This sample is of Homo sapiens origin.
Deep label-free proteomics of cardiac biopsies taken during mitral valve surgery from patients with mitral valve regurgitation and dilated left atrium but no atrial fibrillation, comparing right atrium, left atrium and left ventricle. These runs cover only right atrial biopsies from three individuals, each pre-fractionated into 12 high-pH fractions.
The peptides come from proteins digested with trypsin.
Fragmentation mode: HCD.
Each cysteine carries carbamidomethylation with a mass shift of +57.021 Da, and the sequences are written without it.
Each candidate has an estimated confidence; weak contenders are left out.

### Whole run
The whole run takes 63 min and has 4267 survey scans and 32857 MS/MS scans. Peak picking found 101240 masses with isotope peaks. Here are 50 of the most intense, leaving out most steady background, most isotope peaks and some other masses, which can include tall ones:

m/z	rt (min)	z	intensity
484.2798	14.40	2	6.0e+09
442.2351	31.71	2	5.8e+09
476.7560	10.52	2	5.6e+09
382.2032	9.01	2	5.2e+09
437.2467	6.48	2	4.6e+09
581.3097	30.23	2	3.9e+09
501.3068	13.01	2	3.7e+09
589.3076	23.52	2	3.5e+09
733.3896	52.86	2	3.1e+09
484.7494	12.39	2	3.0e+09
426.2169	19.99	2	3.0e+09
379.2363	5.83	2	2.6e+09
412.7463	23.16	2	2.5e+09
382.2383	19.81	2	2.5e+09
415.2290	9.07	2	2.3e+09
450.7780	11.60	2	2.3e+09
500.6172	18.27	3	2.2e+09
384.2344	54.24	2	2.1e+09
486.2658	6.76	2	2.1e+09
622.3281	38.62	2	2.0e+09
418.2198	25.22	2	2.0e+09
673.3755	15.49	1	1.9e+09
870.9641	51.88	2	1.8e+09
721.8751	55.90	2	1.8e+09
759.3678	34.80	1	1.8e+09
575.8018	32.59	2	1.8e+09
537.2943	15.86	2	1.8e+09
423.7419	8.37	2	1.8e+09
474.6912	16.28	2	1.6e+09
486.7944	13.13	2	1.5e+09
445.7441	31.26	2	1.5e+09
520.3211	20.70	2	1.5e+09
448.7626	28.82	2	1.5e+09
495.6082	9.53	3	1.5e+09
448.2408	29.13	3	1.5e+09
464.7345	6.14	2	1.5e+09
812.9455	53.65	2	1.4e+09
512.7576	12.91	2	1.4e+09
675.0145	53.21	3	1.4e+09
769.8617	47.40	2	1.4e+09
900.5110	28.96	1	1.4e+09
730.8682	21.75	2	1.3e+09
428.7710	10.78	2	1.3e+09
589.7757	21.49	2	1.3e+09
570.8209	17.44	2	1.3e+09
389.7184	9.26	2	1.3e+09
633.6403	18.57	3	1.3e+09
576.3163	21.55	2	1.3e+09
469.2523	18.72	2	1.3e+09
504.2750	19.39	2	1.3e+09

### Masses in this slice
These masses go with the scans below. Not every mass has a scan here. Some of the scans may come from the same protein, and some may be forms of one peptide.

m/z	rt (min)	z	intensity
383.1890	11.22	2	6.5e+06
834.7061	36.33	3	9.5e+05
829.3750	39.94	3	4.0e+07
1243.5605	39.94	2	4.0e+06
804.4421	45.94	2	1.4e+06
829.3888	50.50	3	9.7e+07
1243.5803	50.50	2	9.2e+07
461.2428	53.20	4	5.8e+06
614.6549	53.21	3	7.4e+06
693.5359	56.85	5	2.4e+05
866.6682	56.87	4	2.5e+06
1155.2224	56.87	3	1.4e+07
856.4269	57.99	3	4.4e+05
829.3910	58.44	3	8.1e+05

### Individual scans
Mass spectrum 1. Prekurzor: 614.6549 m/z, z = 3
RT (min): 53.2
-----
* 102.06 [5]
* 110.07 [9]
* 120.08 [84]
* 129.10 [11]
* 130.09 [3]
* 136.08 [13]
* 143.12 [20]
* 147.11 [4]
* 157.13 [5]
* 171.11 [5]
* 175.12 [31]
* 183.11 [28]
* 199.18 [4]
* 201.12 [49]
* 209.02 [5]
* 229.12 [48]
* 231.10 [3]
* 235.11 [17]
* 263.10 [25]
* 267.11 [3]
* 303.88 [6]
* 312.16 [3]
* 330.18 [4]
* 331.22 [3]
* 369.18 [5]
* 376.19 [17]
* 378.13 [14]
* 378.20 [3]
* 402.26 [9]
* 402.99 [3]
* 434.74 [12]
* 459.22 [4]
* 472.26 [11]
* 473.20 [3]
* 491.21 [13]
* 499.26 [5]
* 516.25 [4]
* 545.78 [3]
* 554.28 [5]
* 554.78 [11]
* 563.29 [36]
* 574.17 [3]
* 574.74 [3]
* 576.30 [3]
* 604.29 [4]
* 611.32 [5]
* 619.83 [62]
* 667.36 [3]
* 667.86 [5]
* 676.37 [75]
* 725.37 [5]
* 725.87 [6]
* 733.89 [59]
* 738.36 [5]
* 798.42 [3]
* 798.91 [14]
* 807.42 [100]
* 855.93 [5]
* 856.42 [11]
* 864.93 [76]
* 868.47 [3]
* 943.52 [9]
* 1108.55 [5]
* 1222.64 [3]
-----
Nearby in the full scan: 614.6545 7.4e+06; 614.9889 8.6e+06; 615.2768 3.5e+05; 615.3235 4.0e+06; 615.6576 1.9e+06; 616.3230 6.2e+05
Peak labels: 175.12 = y1 +R | 331.22 = y2 +R | 402.26 = y3 +A | 378.20 = y6++ +SHE | 868.47 = y7 +L | 434.74 = y7++ | 499.26 = y8++ +E | 563.29 = y9++ +Q | 619.83 = y10++ +I | 676.37 = y11++ +L | 733.89 = y12++ +D | 807.42 = y13++ +F | 864.93 = y14++ +N[Deamidated] | 229.12 = b2 +LN[Deamidated] | 376.19 = b3 +F | 491.21 = b4 +D | 604.29 = b5 +L | 738.36 = y6-NH3 | 1108.55 = y9-NH3 | 554.28 = y9-H2O++ | 554.78 = y9-NH3++ | 611.32 = y10-NH3++ | 667.36 = y11-H2O++ | 667.86 = y11-NH3++ | 725.37 = y12-NH3++ | 798.42 = y13-H2O++ | 798.91 = y13-NH3++ | 855.93 = y14-H2O++ | 856.42 = y14-NH3++ | 473.20 = b4-H2O | 201.12 = a2 | 576.30 = a5 | 235.11 = N[Deamidated]F-CO internal | 263.10 = N[Deamidated]F internal | 378.13 = N[Deamidated]FD internal | 102.06 = E immonium | 110.07 = H immonium | 120.08 = F immonium | 725.87 = y12-NH3++ isotope
Best match: LN[Deamidated]FDLIQELSHEARR, high, 99%
Protein: Myosin-binding protein C, cardiac-type (MYBPC3, Q14896)

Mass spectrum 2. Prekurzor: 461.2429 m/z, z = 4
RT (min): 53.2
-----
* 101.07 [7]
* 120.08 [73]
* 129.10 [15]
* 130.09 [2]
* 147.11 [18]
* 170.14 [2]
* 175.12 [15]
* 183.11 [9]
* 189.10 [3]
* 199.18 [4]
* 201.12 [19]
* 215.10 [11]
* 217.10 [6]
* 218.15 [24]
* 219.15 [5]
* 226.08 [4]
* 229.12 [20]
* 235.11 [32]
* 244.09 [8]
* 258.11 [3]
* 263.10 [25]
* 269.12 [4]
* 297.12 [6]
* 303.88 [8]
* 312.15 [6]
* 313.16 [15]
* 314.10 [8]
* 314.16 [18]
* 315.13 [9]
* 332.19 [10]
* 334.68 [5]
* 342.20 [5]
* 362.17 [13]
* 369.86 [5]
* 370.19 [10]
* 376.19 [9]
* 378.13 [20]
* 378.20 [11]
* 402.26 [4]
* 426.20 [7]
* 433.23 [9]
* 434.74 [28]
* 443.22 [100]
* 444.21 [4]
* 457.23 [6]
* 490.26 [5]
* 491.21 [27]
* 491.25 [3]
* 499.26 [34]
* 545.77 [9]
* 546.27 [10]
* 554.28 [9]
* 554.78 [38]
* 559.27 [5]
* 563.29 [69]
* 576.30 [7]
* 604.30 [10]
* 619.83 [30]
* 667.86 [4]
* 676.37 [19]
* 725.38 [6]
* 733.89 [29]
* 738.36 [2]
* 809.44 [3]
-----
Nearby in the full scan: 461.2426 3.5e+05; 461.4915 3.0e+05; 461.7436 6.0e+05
Same neutral mass as scan 1, at another charge and at about the same time. Shared peaks include that scan's y3, y6++, y7++, y8++, y9++, y10++, y11++ and y12++.
Peak labels: 175.12 = y1 +R | 402.26 = y3 +AR | 334.68 = y5++ +HE | 378.20 = y6++ +S | 434.74 = y7++ +L | 499.26 = y8++ +E | 563.29 = y9++ +Q | 619.83 = y10++ +I | 676.37 = y11++ +L | 733.89 = y12++ +D | 229.12 = b2 +LN[Deamidated] | 376.19 = b3 +F | 491.21 = b4 +D | 604.30 = b5 +L | 738.36 = y6-NH3 | 490.26 = y8-H2O++ | 554.28 = y9-H2O++ | 554.78 = y9-NH3++ | 667.86 = y11-NH3++ | 725.38 = y12-NH3++ | 201.12 = a2 | 576.30 = a5 | 235.11 = N[Deamidated]F-CO internal | 258.11 = QE internal | 263.10 = N[Deamidated]F internal | 342.20 = DLI internal | 378.13 = N[Deamidated]FD internal | 101.07 = Q immonium | 120.08 = F immonium
Best match: LN[Deamidated]FDLIQELSHEARR, high, 98%
Protein: Myosin-binding protein C, cardiac-type (MYBPC3, Q14896)

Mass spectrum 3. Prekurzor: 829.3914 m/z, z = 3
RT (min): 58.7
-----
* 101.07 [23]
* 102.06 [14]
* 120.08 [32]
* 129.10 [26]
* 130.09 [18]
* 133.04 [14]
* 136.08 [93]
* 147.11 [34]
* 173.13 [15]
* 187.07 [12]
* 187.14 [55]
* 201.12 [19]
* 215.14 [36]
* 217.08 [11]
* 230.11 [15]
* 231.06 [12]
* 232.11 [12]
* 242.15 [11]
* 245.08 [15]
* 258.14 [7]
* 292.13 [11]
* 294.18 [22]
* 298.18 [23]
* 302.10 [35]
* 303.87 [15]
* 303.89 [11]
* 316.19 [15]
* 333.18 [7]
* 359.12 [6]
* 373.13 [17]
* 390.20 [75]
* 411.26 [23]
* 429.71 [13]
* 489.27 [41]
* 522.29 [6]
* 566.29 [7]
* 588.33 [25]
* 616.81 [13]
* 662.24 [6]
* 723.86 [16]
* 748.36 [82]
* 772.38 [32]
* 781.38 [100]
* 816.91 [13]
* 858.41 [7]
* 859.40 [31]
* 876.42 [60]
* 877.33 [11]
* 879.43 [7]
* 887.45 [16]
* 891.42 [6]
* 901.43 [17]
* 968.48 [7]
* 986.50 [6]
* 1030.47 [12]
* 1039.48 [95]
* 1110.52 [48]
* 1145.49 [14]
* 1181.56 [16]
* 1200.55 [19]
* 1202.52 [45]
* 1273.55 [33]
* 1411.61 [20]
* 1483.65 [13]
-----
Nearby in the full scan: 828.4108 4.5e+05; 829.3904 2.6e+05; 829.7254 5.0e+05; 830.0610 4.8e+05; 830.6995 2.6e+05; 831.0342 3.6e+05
Peak labels: 147.11 = y1 +K | 333.18 = y3 +GE | 390.20 = y4 +G | 489.27 = y5 +V | 588.33 = y6 +V | 748.36 = y7 +C | 876.42 = y8 +Q | 1039.48 = y9 +Y | 1110.52 = y10 +A | 1181.56 = y11 +A | 1411.61 = y13 +DD | 215.14 = b2 +TL | 316.19 = b3 +T | 891.42 = b8 | 129.10 = y1-H2O | 130.09 = y1-NH3 | 258.14 = y2-H2O | 858.41 = y8-H2O | 859.40 = y8-NH3 | 429.71 = y8-H2O++ | 298.18 = b3-H2O | 411.26 = b4-H2O | 986.50 = b9-H2O | 187.14 = a2 | 173.13 = IS-CO internal | 187.07 = AD internal | 201.12 = IS internal | 231.06 = DD internal | 292.13 = YQ internal | 302.10 = ADD internal | 373.13 = ADDA internal | 101.07 = Q immonium | 102.06 = E immonium | 133.04 = C(cam) immonium | 136.08 = Y immonium
Best match: TLTISQCSLADDAAYQCVVGGEK, high, 99%
Protein: Myosin-binding protein C, cardiac-type (MYBPC3, Q14896)

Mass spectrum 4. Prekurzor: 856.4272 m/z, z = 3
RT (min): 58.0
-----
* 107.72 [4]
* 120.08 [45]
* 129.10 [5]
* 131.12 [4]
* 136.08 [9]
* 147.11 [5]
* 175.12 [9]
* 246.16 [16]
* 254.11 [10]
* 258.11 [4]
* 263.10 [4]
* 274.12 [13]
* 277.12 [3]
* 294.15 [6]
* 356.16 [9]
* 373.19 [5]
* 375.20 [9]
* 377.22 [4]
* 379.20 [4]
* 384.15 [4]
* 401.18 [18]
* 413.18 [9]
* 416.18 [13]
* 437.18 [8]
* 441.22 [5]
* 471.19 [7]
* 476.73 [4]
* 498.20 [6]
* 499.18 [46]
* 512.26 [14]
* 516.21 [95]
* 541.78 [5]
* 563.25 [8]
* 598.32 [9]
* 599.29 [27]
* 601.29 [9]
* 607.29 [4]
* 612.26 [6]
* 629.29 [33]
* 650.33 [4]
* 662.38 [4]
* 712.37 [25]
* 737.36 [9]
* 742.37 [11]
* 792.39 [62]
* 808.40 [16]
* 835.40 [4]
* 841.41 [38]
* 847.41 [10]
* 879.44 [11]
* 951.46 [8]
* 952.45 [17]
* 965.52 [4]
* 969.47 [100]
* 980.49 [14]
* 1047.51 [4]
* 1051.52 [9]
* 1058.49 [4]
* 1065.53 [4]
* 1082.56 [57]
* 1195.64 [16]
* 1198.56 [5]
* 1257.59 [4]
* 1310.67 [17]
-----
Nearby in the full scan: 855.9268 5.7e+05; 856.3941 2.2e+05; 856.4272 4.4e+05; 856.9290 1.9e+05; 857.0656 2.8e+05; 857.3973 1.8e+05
Peak labels: 175.12 = y1 +R | 246.16 = y2 +A | 375.20 = y3 +E | 512.26 = y4 +H | 599.29 = y5 +S | 712.37 = y6 +L | 841.41 = y7 +E | 969.47 = y8 +Q | 1082.56 = y9 +I | 541.78 = y9++ | 1195.64 = y10 +L | 598.32 = y10++ | 1310.67 = y11 +D | 951.46 = y8-H2O | 952.45 = y8-NH3 | 476.73 = y8-NH3++ | 1065.53 = y9-NH3 | 258.11 = QE internal | 263.10 = N[Deamidated]F internal | 120.08 = F immonium | 136.08 = Y immonium
Best match: SYRWMRLN[Deamidated]FDLIQELSHEAR isolated at M+2, medium, 80%; SYRWMRLNFDLIQELSHEAR isolated at M+3, very low, 10%
The extra dalton could be deamidation or an isotope peak.
Protein: Myosin-binding protein C, cardiac-type (MYBPC3, Q14896)

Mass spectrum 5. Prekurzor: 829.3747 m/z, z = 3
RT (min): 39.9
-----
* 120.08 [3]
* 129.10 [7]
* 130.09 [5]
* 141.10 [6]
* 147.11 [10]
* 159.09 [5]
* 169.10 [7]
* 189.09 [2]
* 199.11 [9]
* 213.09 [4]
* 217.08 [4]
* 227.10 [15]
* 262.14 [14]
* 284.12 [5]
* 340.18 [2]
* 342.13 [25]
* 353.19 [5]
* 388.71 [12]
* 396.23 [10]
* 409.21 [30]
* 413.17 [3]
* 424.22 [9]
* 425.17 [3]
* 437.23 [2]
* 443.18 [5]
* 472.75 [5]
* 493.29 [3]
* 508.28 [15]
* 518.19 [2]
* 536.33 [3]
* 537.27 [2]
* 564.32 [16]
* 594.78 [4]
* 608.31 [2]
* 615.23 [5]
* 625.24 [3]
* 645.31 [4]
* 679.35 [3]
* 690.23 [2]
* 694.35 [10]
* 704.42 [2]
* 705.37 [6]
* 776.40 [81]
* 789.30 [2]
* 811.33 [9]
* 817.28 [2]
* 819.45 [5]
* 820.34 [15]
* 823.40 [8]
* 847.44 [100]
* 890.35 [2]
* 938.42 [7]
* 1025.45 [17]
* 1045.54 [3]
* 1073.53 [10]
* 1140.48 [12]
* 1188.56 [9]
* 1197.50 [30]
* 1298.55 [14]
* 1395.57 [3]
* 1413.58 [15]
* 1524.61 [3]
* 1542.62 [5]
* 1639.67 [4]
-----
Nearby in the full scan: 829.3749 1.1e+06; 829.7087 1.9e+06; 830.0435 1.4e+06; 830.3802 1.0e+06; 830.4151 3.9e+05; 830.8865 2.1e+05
Peak labels: 147.11 = y1 +K | 262.14 = y2 +D | 409.21 = y3 +F | 508.28 = y4 +V | 694.35 = y5 +W | 823.40 = y6 +E | 938.42 = y7 +D | 1025.45 = y8 +S | 1140.48 = y9 +D | 1197.50 = y10 +G | 1298.55 = y11 +T | 1413.58 = y12 +D | 1542.62 = y13 +E | 1639.67 = y14 +P | 820.34 = y14++ | 169.10 = b2 +AP | 396.23 = b4 +AR | 493.29 = b5 +P | 564.32 = b6 +A | 776.40 = b8 +PD | 388.71 = b8++ | 847.44 = b9 +A | 424.22 = b9++ | 472.75 = b10++ +P | 1073.53 = b11 +E | 537.27 = b11++ | 1188.56 = b12 +D | 594.78 = b12++ | 645.31 = b13++ +T | 129.10 = y1-H2O | 130.09 = y1-NH3 | 1395.57 = y12-H2O | 1524.61 = y13-H2O | 811.33 = y14-H2O++ | 141.10 = a2 | 536.33 = a6 | 819.45 = a9 | 1045.54 = a11 | 189.09 = DT-CO internal | 199.11 = PE-CO internal | 213.09 = PD internal | 217.08 = DT internal | 227.10 = PE internal | 284.12 = APD internal | 342.13 = PED internal | 413.17 = DAPE internal | 443.18 = PEDT internal | 518.19 = SDEW internal | 615.23 = PEDTGD internal | 625.24 = PDAPED internal | 120.08 = F immonium | 159.09 = W immonium
Best match: APARPAPDAPEDTGDSDEWVFDK, high, 99%
Protein: Myosin-binding protein C, cardiac-type (MYBPC3, Q14896)

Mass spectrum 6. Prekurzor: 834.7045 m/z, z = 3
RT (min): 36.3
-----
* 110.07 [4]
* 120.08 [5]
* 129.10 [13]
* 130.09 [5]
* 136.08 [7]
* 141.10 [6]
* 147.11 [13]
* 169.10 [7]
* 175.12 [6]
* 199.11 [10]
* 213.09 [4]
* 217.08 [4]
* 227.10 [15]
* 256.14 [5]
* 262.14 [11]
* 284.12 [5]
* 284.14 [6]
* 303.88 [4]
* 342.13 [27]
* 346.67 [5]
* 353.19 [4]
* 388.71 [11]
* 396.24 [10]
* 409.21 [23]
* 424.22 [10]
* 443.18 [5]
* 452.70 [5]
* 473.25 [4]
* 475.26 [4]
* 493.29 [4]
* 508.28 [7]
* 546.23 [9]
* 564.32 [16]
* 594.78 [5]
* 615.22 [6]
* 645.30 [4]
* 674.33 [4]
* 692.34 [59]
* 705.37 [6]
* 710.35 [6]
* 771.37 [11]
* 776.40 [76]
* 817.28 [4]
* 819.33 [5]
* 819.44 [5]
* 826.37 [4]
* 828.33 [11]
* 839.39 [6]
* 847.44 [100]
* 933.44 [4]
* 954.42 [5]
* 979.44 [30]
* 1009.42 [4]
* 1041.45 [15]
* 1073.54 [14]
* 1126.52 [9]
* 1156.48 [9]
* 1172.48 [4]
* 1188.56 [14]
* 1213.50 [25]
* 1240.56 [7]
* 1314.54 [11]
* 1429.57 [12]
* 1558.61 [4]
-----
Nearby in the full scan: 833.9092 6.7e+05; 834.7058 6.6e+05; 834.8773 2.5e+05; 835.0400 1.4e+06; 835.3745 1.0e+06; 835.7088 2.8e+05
Compared with scan 5, this peptide measures about 15.99 Da heavier. The peaks in common include that scan's b11, b12, b12++, b13++, y1, y2, y3 and y4. Moved by the same mass: scan 5's y5 to 710.35, y6 to 839.39, y7 to 954.42, y8 to 1041.45, y9 to 1156.48.
Peak labels: 147.11 = y1 +K | 262.14 = y2 +D | 409.21 = y3 +F | 508.28 = y4 +V | 710.35 = y5 +W[Oxidation] | 839.39 = y6 +E | 954.42 = y7 +D | 1041.45 = y8 +S | 1156.48 = y9 +D | 1213.50 = y10 +G | 1314.54 = y11 +T | 1429.57 = y12 +D | 1558.61 = y13 +E | 828.33 = y14++ +P | 169.10 = b2 +AP | 396.24 = b4 +AR | 493.29 = b5 +P | 564.32 = b6 +A | 776.40 = b8 +PD | 388.71 = b8++ | 847.44 = b9 +A | 424.22 = b9++ | 1073.54 = b11 +PE | 1188.56 = b12 +D | 594.78 = b12++ | 645.30 = b13++ +T | 129.10 = y1-H2O | 130.09 = y1-NH3 | 692.34 = y5-H2O | 346.67 = y5-H2O++ | 819.33 = y14-H2O++ | 141.10 = a2 | 819.44 = a9 | 199.11 = PE-CO internal | 213.09 = PD internal | 217.08 = DT internal | 227.10 = PE internal | 284.12 = APD internal | 342.13 = PED internal | 443.18 = PEDT internal | 615.22 = PEDTGD internal | 120.08 = F immonium
Best match: APARPAPDAPEDTGDSDEW[Oxidation]VFDK, fairly high, 90%
Protein: Myosin-binding protein C, cardiac-type (MYBPC3, Q14896)

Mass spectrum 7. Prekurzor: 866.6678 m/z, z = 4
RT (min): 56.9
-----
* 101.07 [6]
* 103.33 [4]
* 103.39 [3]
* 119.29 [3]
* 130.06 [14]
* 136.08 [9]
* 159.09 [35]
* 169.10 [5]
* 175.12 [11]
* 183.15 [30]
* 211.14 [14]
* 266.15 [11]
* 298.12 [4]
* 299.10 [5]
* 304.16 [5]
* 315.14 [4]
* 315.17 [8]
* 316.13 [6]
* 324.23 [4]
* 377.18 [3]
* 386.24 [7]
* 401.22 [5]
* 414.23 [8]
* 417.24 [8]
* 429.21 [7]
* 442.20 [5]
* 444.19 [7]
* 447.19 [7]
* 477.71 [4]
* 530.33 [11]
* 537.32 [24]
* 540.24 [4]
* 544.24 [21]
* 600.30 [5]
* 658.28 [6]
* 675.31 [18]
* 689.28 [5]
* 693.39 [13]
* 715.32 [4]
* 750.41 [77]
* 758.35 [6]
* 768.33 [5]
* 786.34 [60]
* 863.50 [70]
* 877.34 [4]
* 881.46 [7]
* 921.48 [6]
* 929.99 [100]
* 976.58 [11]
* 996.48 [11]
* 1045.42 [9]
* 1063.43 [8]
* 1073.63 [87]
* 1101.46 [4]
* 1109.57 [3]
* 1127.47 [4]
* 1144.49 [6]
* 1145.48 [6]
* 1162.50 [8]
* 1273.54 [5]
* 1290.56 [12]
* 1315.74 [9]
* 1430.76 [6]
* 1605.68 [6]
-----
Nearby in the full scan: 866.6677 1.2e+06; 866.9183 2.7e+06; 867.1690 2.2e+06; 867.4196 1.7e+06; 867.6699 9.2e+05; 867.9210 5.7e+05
Peak labels: 175.12 = y1 +R | 304.16 = y2 +E | 417.24 = y3 +L | 530.33 = y4 +I | 693.39 = y5 +Y | 750.41 = y6 +G | 863.50 = y7 +L | 976.58 = y8 +I | 1073.63 = y9 +P | 537.32 = y9++ | 1315.74 = y12 +GGQ | 1430.76 = y13 +D | 881.46 = y16++ +PAY | 929.99 = y17++ +P | 315.17 = b3 +ISN | 414.23 = b4 +V | 600.30 = b6 +GE | 715.32 = b7 +D | 1063.43 = b10 +SCT | 1162.50 = b11 +V | 1290.56 = b12 +Q | 1605.68 = b14 +WE | 921.48 = y17-NH3++ | 1045.42 = b10-H2O | 1144.49 = b11-H2O | 1145.48 = b11-NH3 | 1273.54 = b12-NH3 | 386.24 = a4 | 169.10 = PA internal | 183.15 = PI-CO internal | 211.14 = PI internal | 266.15 = PPA internal | 298.12 = WE-H2O internal | 315.14 = QW internal | 316.13 = WE internal | 324.23 = PIL internal | 429.21 = PPAY internal | 444.19 = QWE internal | 447.19 = PAYD internal | 544.24 = PPAYD internal | 101.07 = Q immonium | 136.08 = Y immonium | 159.09 = W immonium
Best match: ISNVGEDSCTVQWEPPAYDGGQPILGYILER, high, 99%
Protein: Myosin-binding protein C, cardiac-type (MYBPC3, Q14896)

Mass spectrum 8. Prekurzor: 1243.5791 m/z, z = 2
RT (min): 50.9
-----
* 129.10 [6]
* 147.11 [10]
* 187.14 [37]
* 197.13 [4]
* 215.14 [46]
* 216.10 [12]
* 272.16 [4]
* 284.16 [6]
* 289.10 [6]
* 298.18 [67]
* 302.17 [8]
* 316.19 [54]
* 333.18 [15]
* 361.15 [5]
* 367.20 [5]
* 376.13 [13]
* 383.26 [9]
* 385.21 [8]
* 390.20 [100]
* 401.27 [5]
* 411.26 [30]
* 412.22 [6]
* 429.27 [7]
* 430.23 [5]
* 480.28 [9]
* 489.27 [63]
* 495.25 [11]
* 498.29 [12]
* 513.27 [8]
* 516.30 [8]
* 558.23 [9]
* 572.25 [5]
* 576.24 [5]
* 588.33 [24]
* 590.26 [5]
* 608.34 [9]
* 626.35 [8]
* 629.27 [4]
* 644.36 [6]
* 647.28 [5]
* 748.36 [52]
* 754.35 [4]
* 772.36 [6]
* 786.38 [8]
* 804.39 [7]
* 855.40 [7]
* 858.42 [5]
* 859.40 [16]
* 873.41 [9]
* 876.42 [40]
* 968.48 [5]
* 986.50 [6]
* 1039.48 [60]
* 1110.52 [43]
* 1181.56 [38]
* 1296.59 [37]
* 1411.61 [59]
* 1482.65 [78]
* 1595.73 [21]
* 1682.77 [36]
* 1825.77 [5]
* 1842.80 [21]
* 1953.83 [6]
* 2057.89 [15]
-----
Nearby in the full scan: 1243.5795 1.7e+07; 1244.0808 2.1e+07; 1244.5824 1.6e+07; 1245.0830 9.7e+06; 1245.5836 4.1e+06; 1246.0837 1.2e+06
The same neutral mass as scan 3, in a different charge state, but 8 min earlier. Recurring here: scan 3's y5, y6, y7, y8, y9, y10, y11 and y13.
Peak labels: 147.11 = y1 +K | 333.18 = y3 +GE | 390.20 = y4 +G | 489.27 = y5 +V | 588.33 = y6 +V | 748.36 = y7 +C | 876.42 = y8 +Q | 1039.48 = y9 +Y | 1110.52 = y10 +A | 1181.56 = y11 +A | 1296.59 = y12 +D | 1411.61 = y13 +D | 1482.65 = y14 +A | 1595.73 = y15 +L | 1682.77 = y16 +S | 1842.80 = y17 +C | 2057.89 = y19 +SQ | 215.14 = b2 +TL | 316.19 = b3 +T | 429.27 = b4 +I | 516.30 = b5 +S | 644.36 = b6 +Q | 804.39 = b7 +C | 129.10 = y1-H2O | 858.42 = y8-H2O | 859.40 = y8-NH3 | 1825.77 = y17-NH3 | 1953.83 = y18-NH3 | 197.13 = b2-H2O | 298.18 = b3-H2O | 411.26 = b4-H2O | 498.29 = b5-H2O | 626.35 = b6-H2O | 786.38 = b7-H2O | 873.41 = b8-H2O | 986.50 = b9-H2O | 187.14 = a2 | 401.27 = a4 | 216.10 = SQ internal | 272.16 = SLA internal | 284.16 = TIS-H2O internal | 289.10 = QC internal | 302.17 = TIS internal | 361.15 = CSL internal | 376.13 = SQC internal | 430.23 = TISQ internal
Best match: TLTISQCSLADDAAYQCVVGGEK, high, 99%
Protein: Myosin-binding protein C, cardiac-type (MYBPC3, Q14896)

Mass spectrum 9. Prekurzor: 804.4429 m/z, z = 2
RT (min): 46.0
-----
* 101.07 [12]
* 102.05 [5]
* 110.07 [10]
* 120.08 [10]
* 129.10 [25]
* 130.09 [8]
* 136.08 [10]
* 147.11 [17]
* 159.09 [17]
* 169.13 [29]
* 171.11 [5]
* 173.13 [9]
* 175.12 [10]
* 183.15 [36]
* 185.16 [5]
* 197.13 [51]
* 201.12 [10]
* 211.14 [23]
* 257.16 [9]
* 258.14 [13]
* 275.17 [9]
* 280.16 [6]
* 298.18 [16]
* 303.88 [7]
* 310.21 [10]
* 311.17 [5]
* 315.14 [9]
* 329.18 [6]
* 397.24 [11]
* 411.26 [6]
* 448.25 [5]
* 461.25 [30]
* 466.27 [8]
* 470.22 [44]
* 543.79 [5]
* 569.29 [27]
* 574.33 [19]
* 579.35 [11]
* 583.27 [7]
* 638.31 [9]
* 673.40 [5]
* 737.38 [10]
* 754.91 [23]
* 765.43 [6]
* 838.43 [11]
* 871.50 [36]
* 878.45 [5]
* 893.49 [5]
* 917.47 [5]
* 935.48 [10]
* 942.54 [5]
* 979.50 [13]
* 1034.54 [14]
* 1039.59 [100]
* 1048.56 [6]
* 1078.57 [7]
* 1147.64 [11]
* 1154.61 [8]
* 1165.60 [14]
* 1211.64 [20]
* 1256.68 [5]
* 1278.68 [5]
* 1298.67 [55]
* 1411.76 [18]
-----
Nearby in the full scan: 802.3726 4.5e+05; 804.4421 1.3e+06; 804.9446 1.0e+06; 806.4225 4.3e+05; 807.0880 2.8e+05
Peak labels: 147.11 = y1 +K | 275.17 = y2 +Q | 461.25 = y3 +W | 574.33 = y4 +I | 673.40 = y5 +V | 871.50 = y7 +PT | 942.54 = y8 +A | 1039.59 = y9 +P | 1154.61 = y10 +D | 1211.64 = y11 +G | 1298.67 = y12 +S | 1411.76 = y13 +I | 754.91 = y14++ +P | 197.13 = b2 +VP | 310.21 = b3 +I | 397.24 = b4 +S | 569.29 = b6 +GD | 737.38 = b8 +PA | 935.48 = b10 +PT | 1034.54 = b11 +V | 1147.64 = b12 +I | 129.10 = y1-H2O | 130.09 = y1-NH3 | 257.16 = y2-H2O | 258.14 = y2-NH3 | 917.47 = b10-H2O | 169.13 = a2 | 173.13 = IS-CO internal | 183.15 = PI-CO internal | 201.12 = IS internal | 211.14 = PI internal | 280.16 = PIS-H2O internal | 298.18 = PIS internal | 315.14 = WQ internal | 411.26 = PTVI internal | 466.27 = PAPTV internal | 470.22 = PISGD internal | 579.35 = PAPTVI internal | 101.07 = Q immonium | 159.09 = W immonium
Best match: VPISGDPAPTVIWQK, high, 99%
Protein: Myosin-binding protein C, cardiac-type (MYBPC3, Q14896)

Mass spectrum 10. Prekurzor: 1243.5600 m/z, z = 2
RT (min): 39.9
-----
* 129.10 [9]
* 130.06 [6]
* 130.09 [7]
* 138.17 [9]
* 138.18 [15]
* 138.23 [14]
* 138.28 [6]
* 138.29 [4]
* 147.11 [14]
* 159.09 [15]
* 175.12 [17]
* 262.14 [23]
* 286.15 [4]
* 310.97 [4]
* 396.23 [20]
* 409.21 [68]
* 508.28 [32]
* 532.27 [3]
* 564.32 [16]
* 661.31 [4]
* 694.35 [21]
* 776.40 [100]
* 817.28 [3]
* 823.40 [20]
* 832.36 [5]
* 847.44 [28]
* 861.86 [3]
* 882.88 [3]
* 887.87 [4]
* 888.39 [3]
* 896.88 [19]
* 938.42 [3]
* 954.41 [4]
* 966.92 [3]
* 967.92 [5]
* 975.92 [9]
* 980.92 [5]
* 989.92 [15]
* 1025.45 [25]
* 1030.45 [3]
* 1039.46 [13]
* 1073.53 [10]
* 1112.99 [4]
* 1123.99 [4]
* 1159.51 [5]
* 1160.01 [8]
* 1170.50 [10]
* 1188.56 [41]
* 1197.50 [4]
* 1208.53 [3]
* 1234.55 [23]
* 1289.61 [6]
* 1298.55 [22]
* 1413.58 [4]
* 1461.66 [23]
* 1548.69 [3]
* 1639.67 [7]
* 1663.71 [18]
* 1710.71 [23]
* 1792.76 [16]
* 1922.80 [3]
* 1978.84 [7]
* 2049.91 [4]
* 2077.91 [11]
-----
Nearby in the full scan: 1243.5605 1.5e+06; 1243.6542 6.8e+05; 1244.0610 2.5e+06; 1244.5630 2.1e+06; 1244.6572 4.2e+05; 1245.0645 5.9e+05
Same neutral mass as scan 5, in a different charge state and at about the same time. Shared peaks include that scan's y5, y6, y7, y8, y10, y11, y12 and y14.
Peak labels: 147.11 = y1 +K | 262.14 = y2 +D | 409.21 = y3 +F | 508.28 = y4 +V | 694.35 = y5 +W | 823.40 = y6 +E | 938.42 = y7 +D | 1025.45 = y8 +S | 1197.50 = y10 +GD | 1298.55 = y11 +T | 1413.58 = y12 +D | 1639.67 = y14 +PE | 1710.71 = y15 +A | 1922.80 = y17 +PD | 1123.99 = y20++ +RPA | 1159.51 = y21++ +A | 396.23 = b4 | 564.32 = b6 +PA | 776.40 = b8 +PD | 847.44 = b9 +A | 1073.53 = b11 +PE | 1188.56 = b12 +D | 1289.61 = b13 +T | 1461.66 = b15 +GD | 1548.69 = b16 +S | 1663.71 = b17 +D | 832.36 = b17++ | 1792.76 = b18 +E | 896.88 = b18++ | 1978.84 = b19 +W | 989.92 = b19++ | 2077.91 = b20 +V | 1039.46 = b20++ | 1112.99 = b21++ +F | 1170.50 = b22++ +D | 129.10 = y1-H2O | 130.09 = y1-NH3 | 887.87 = b18-H2O++ | 980.92 = b19-H2O++ | 1030.45 = b20-H2O++ | 2049.91 = a20 | 1234.55 = parent-H2O++ | 286.15 = WV internal | 159.09 = W immonium | 1160.01 = y21++ isotope
Best match: APARPAPDAPEDTGDSDEWVFDK, high, 99%
Protein: Myosin-binding protein C, cardiac-type (MYBPC3, Q14896)

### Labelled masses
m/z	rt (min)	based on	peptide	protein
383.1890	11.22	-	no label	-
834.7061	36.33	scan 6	APARPAPDAPEDTGDSDEW[Oxidation]VFDK	MYBPC3
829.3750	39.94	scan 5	APARPAPDAPEDTGDSDEWVFDK	MYBPC3
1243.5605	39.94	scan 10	APARPAPDAPEDTGDSDEWVFDK	MYBPC3
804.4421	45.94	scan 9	VPISGDPAPTVIWQK	MYBPC3
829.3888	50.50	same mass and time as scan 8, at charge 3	TLTISQCSLADDAAYQCVVGGEK	MYBPC3
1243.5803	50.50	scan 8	TLTISQCSLADDAAYQCVVGGEK	MYBPC3
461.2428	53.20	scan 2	LN[Deamidated]FDLIQELSHEARR	MYBPC3
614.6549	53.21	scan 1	LN[Deamidated]FDLIQELSHEARR	MYBPC3
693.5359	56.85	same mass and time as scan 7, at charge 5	ISNVGEDSCTVQWEPPAYDGGQPILGYILER	MYBPC3
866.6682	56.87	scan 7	ISNVGEDSCTVQWEPPAYDGGQPILGYILER	MYBPC3
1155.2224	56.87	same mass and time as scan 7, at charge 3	ISNVGEDSCTVQWEPPAYDGGQPILGYILER	MYBPC3
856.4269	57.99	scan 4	SYRWMRLN[Deamidated]FDLIQELSHEAR isolated at M+2 (uncertain)	MYBPC3
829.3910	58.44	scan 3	TLTISQCSLADDAAYQCVVGGEK	MYBPC3

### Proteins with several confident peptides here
- Scans 1, 2, 3, 4, 5, 6, 7, 8, 9 and 10: 6 peptides of Myosin-binding protein C, cardiac-type (MYBPC3, Q14896). These scans cover residues 420-442, 671-685, 693-715, 780-810 and 815-835 of its 1274 residues.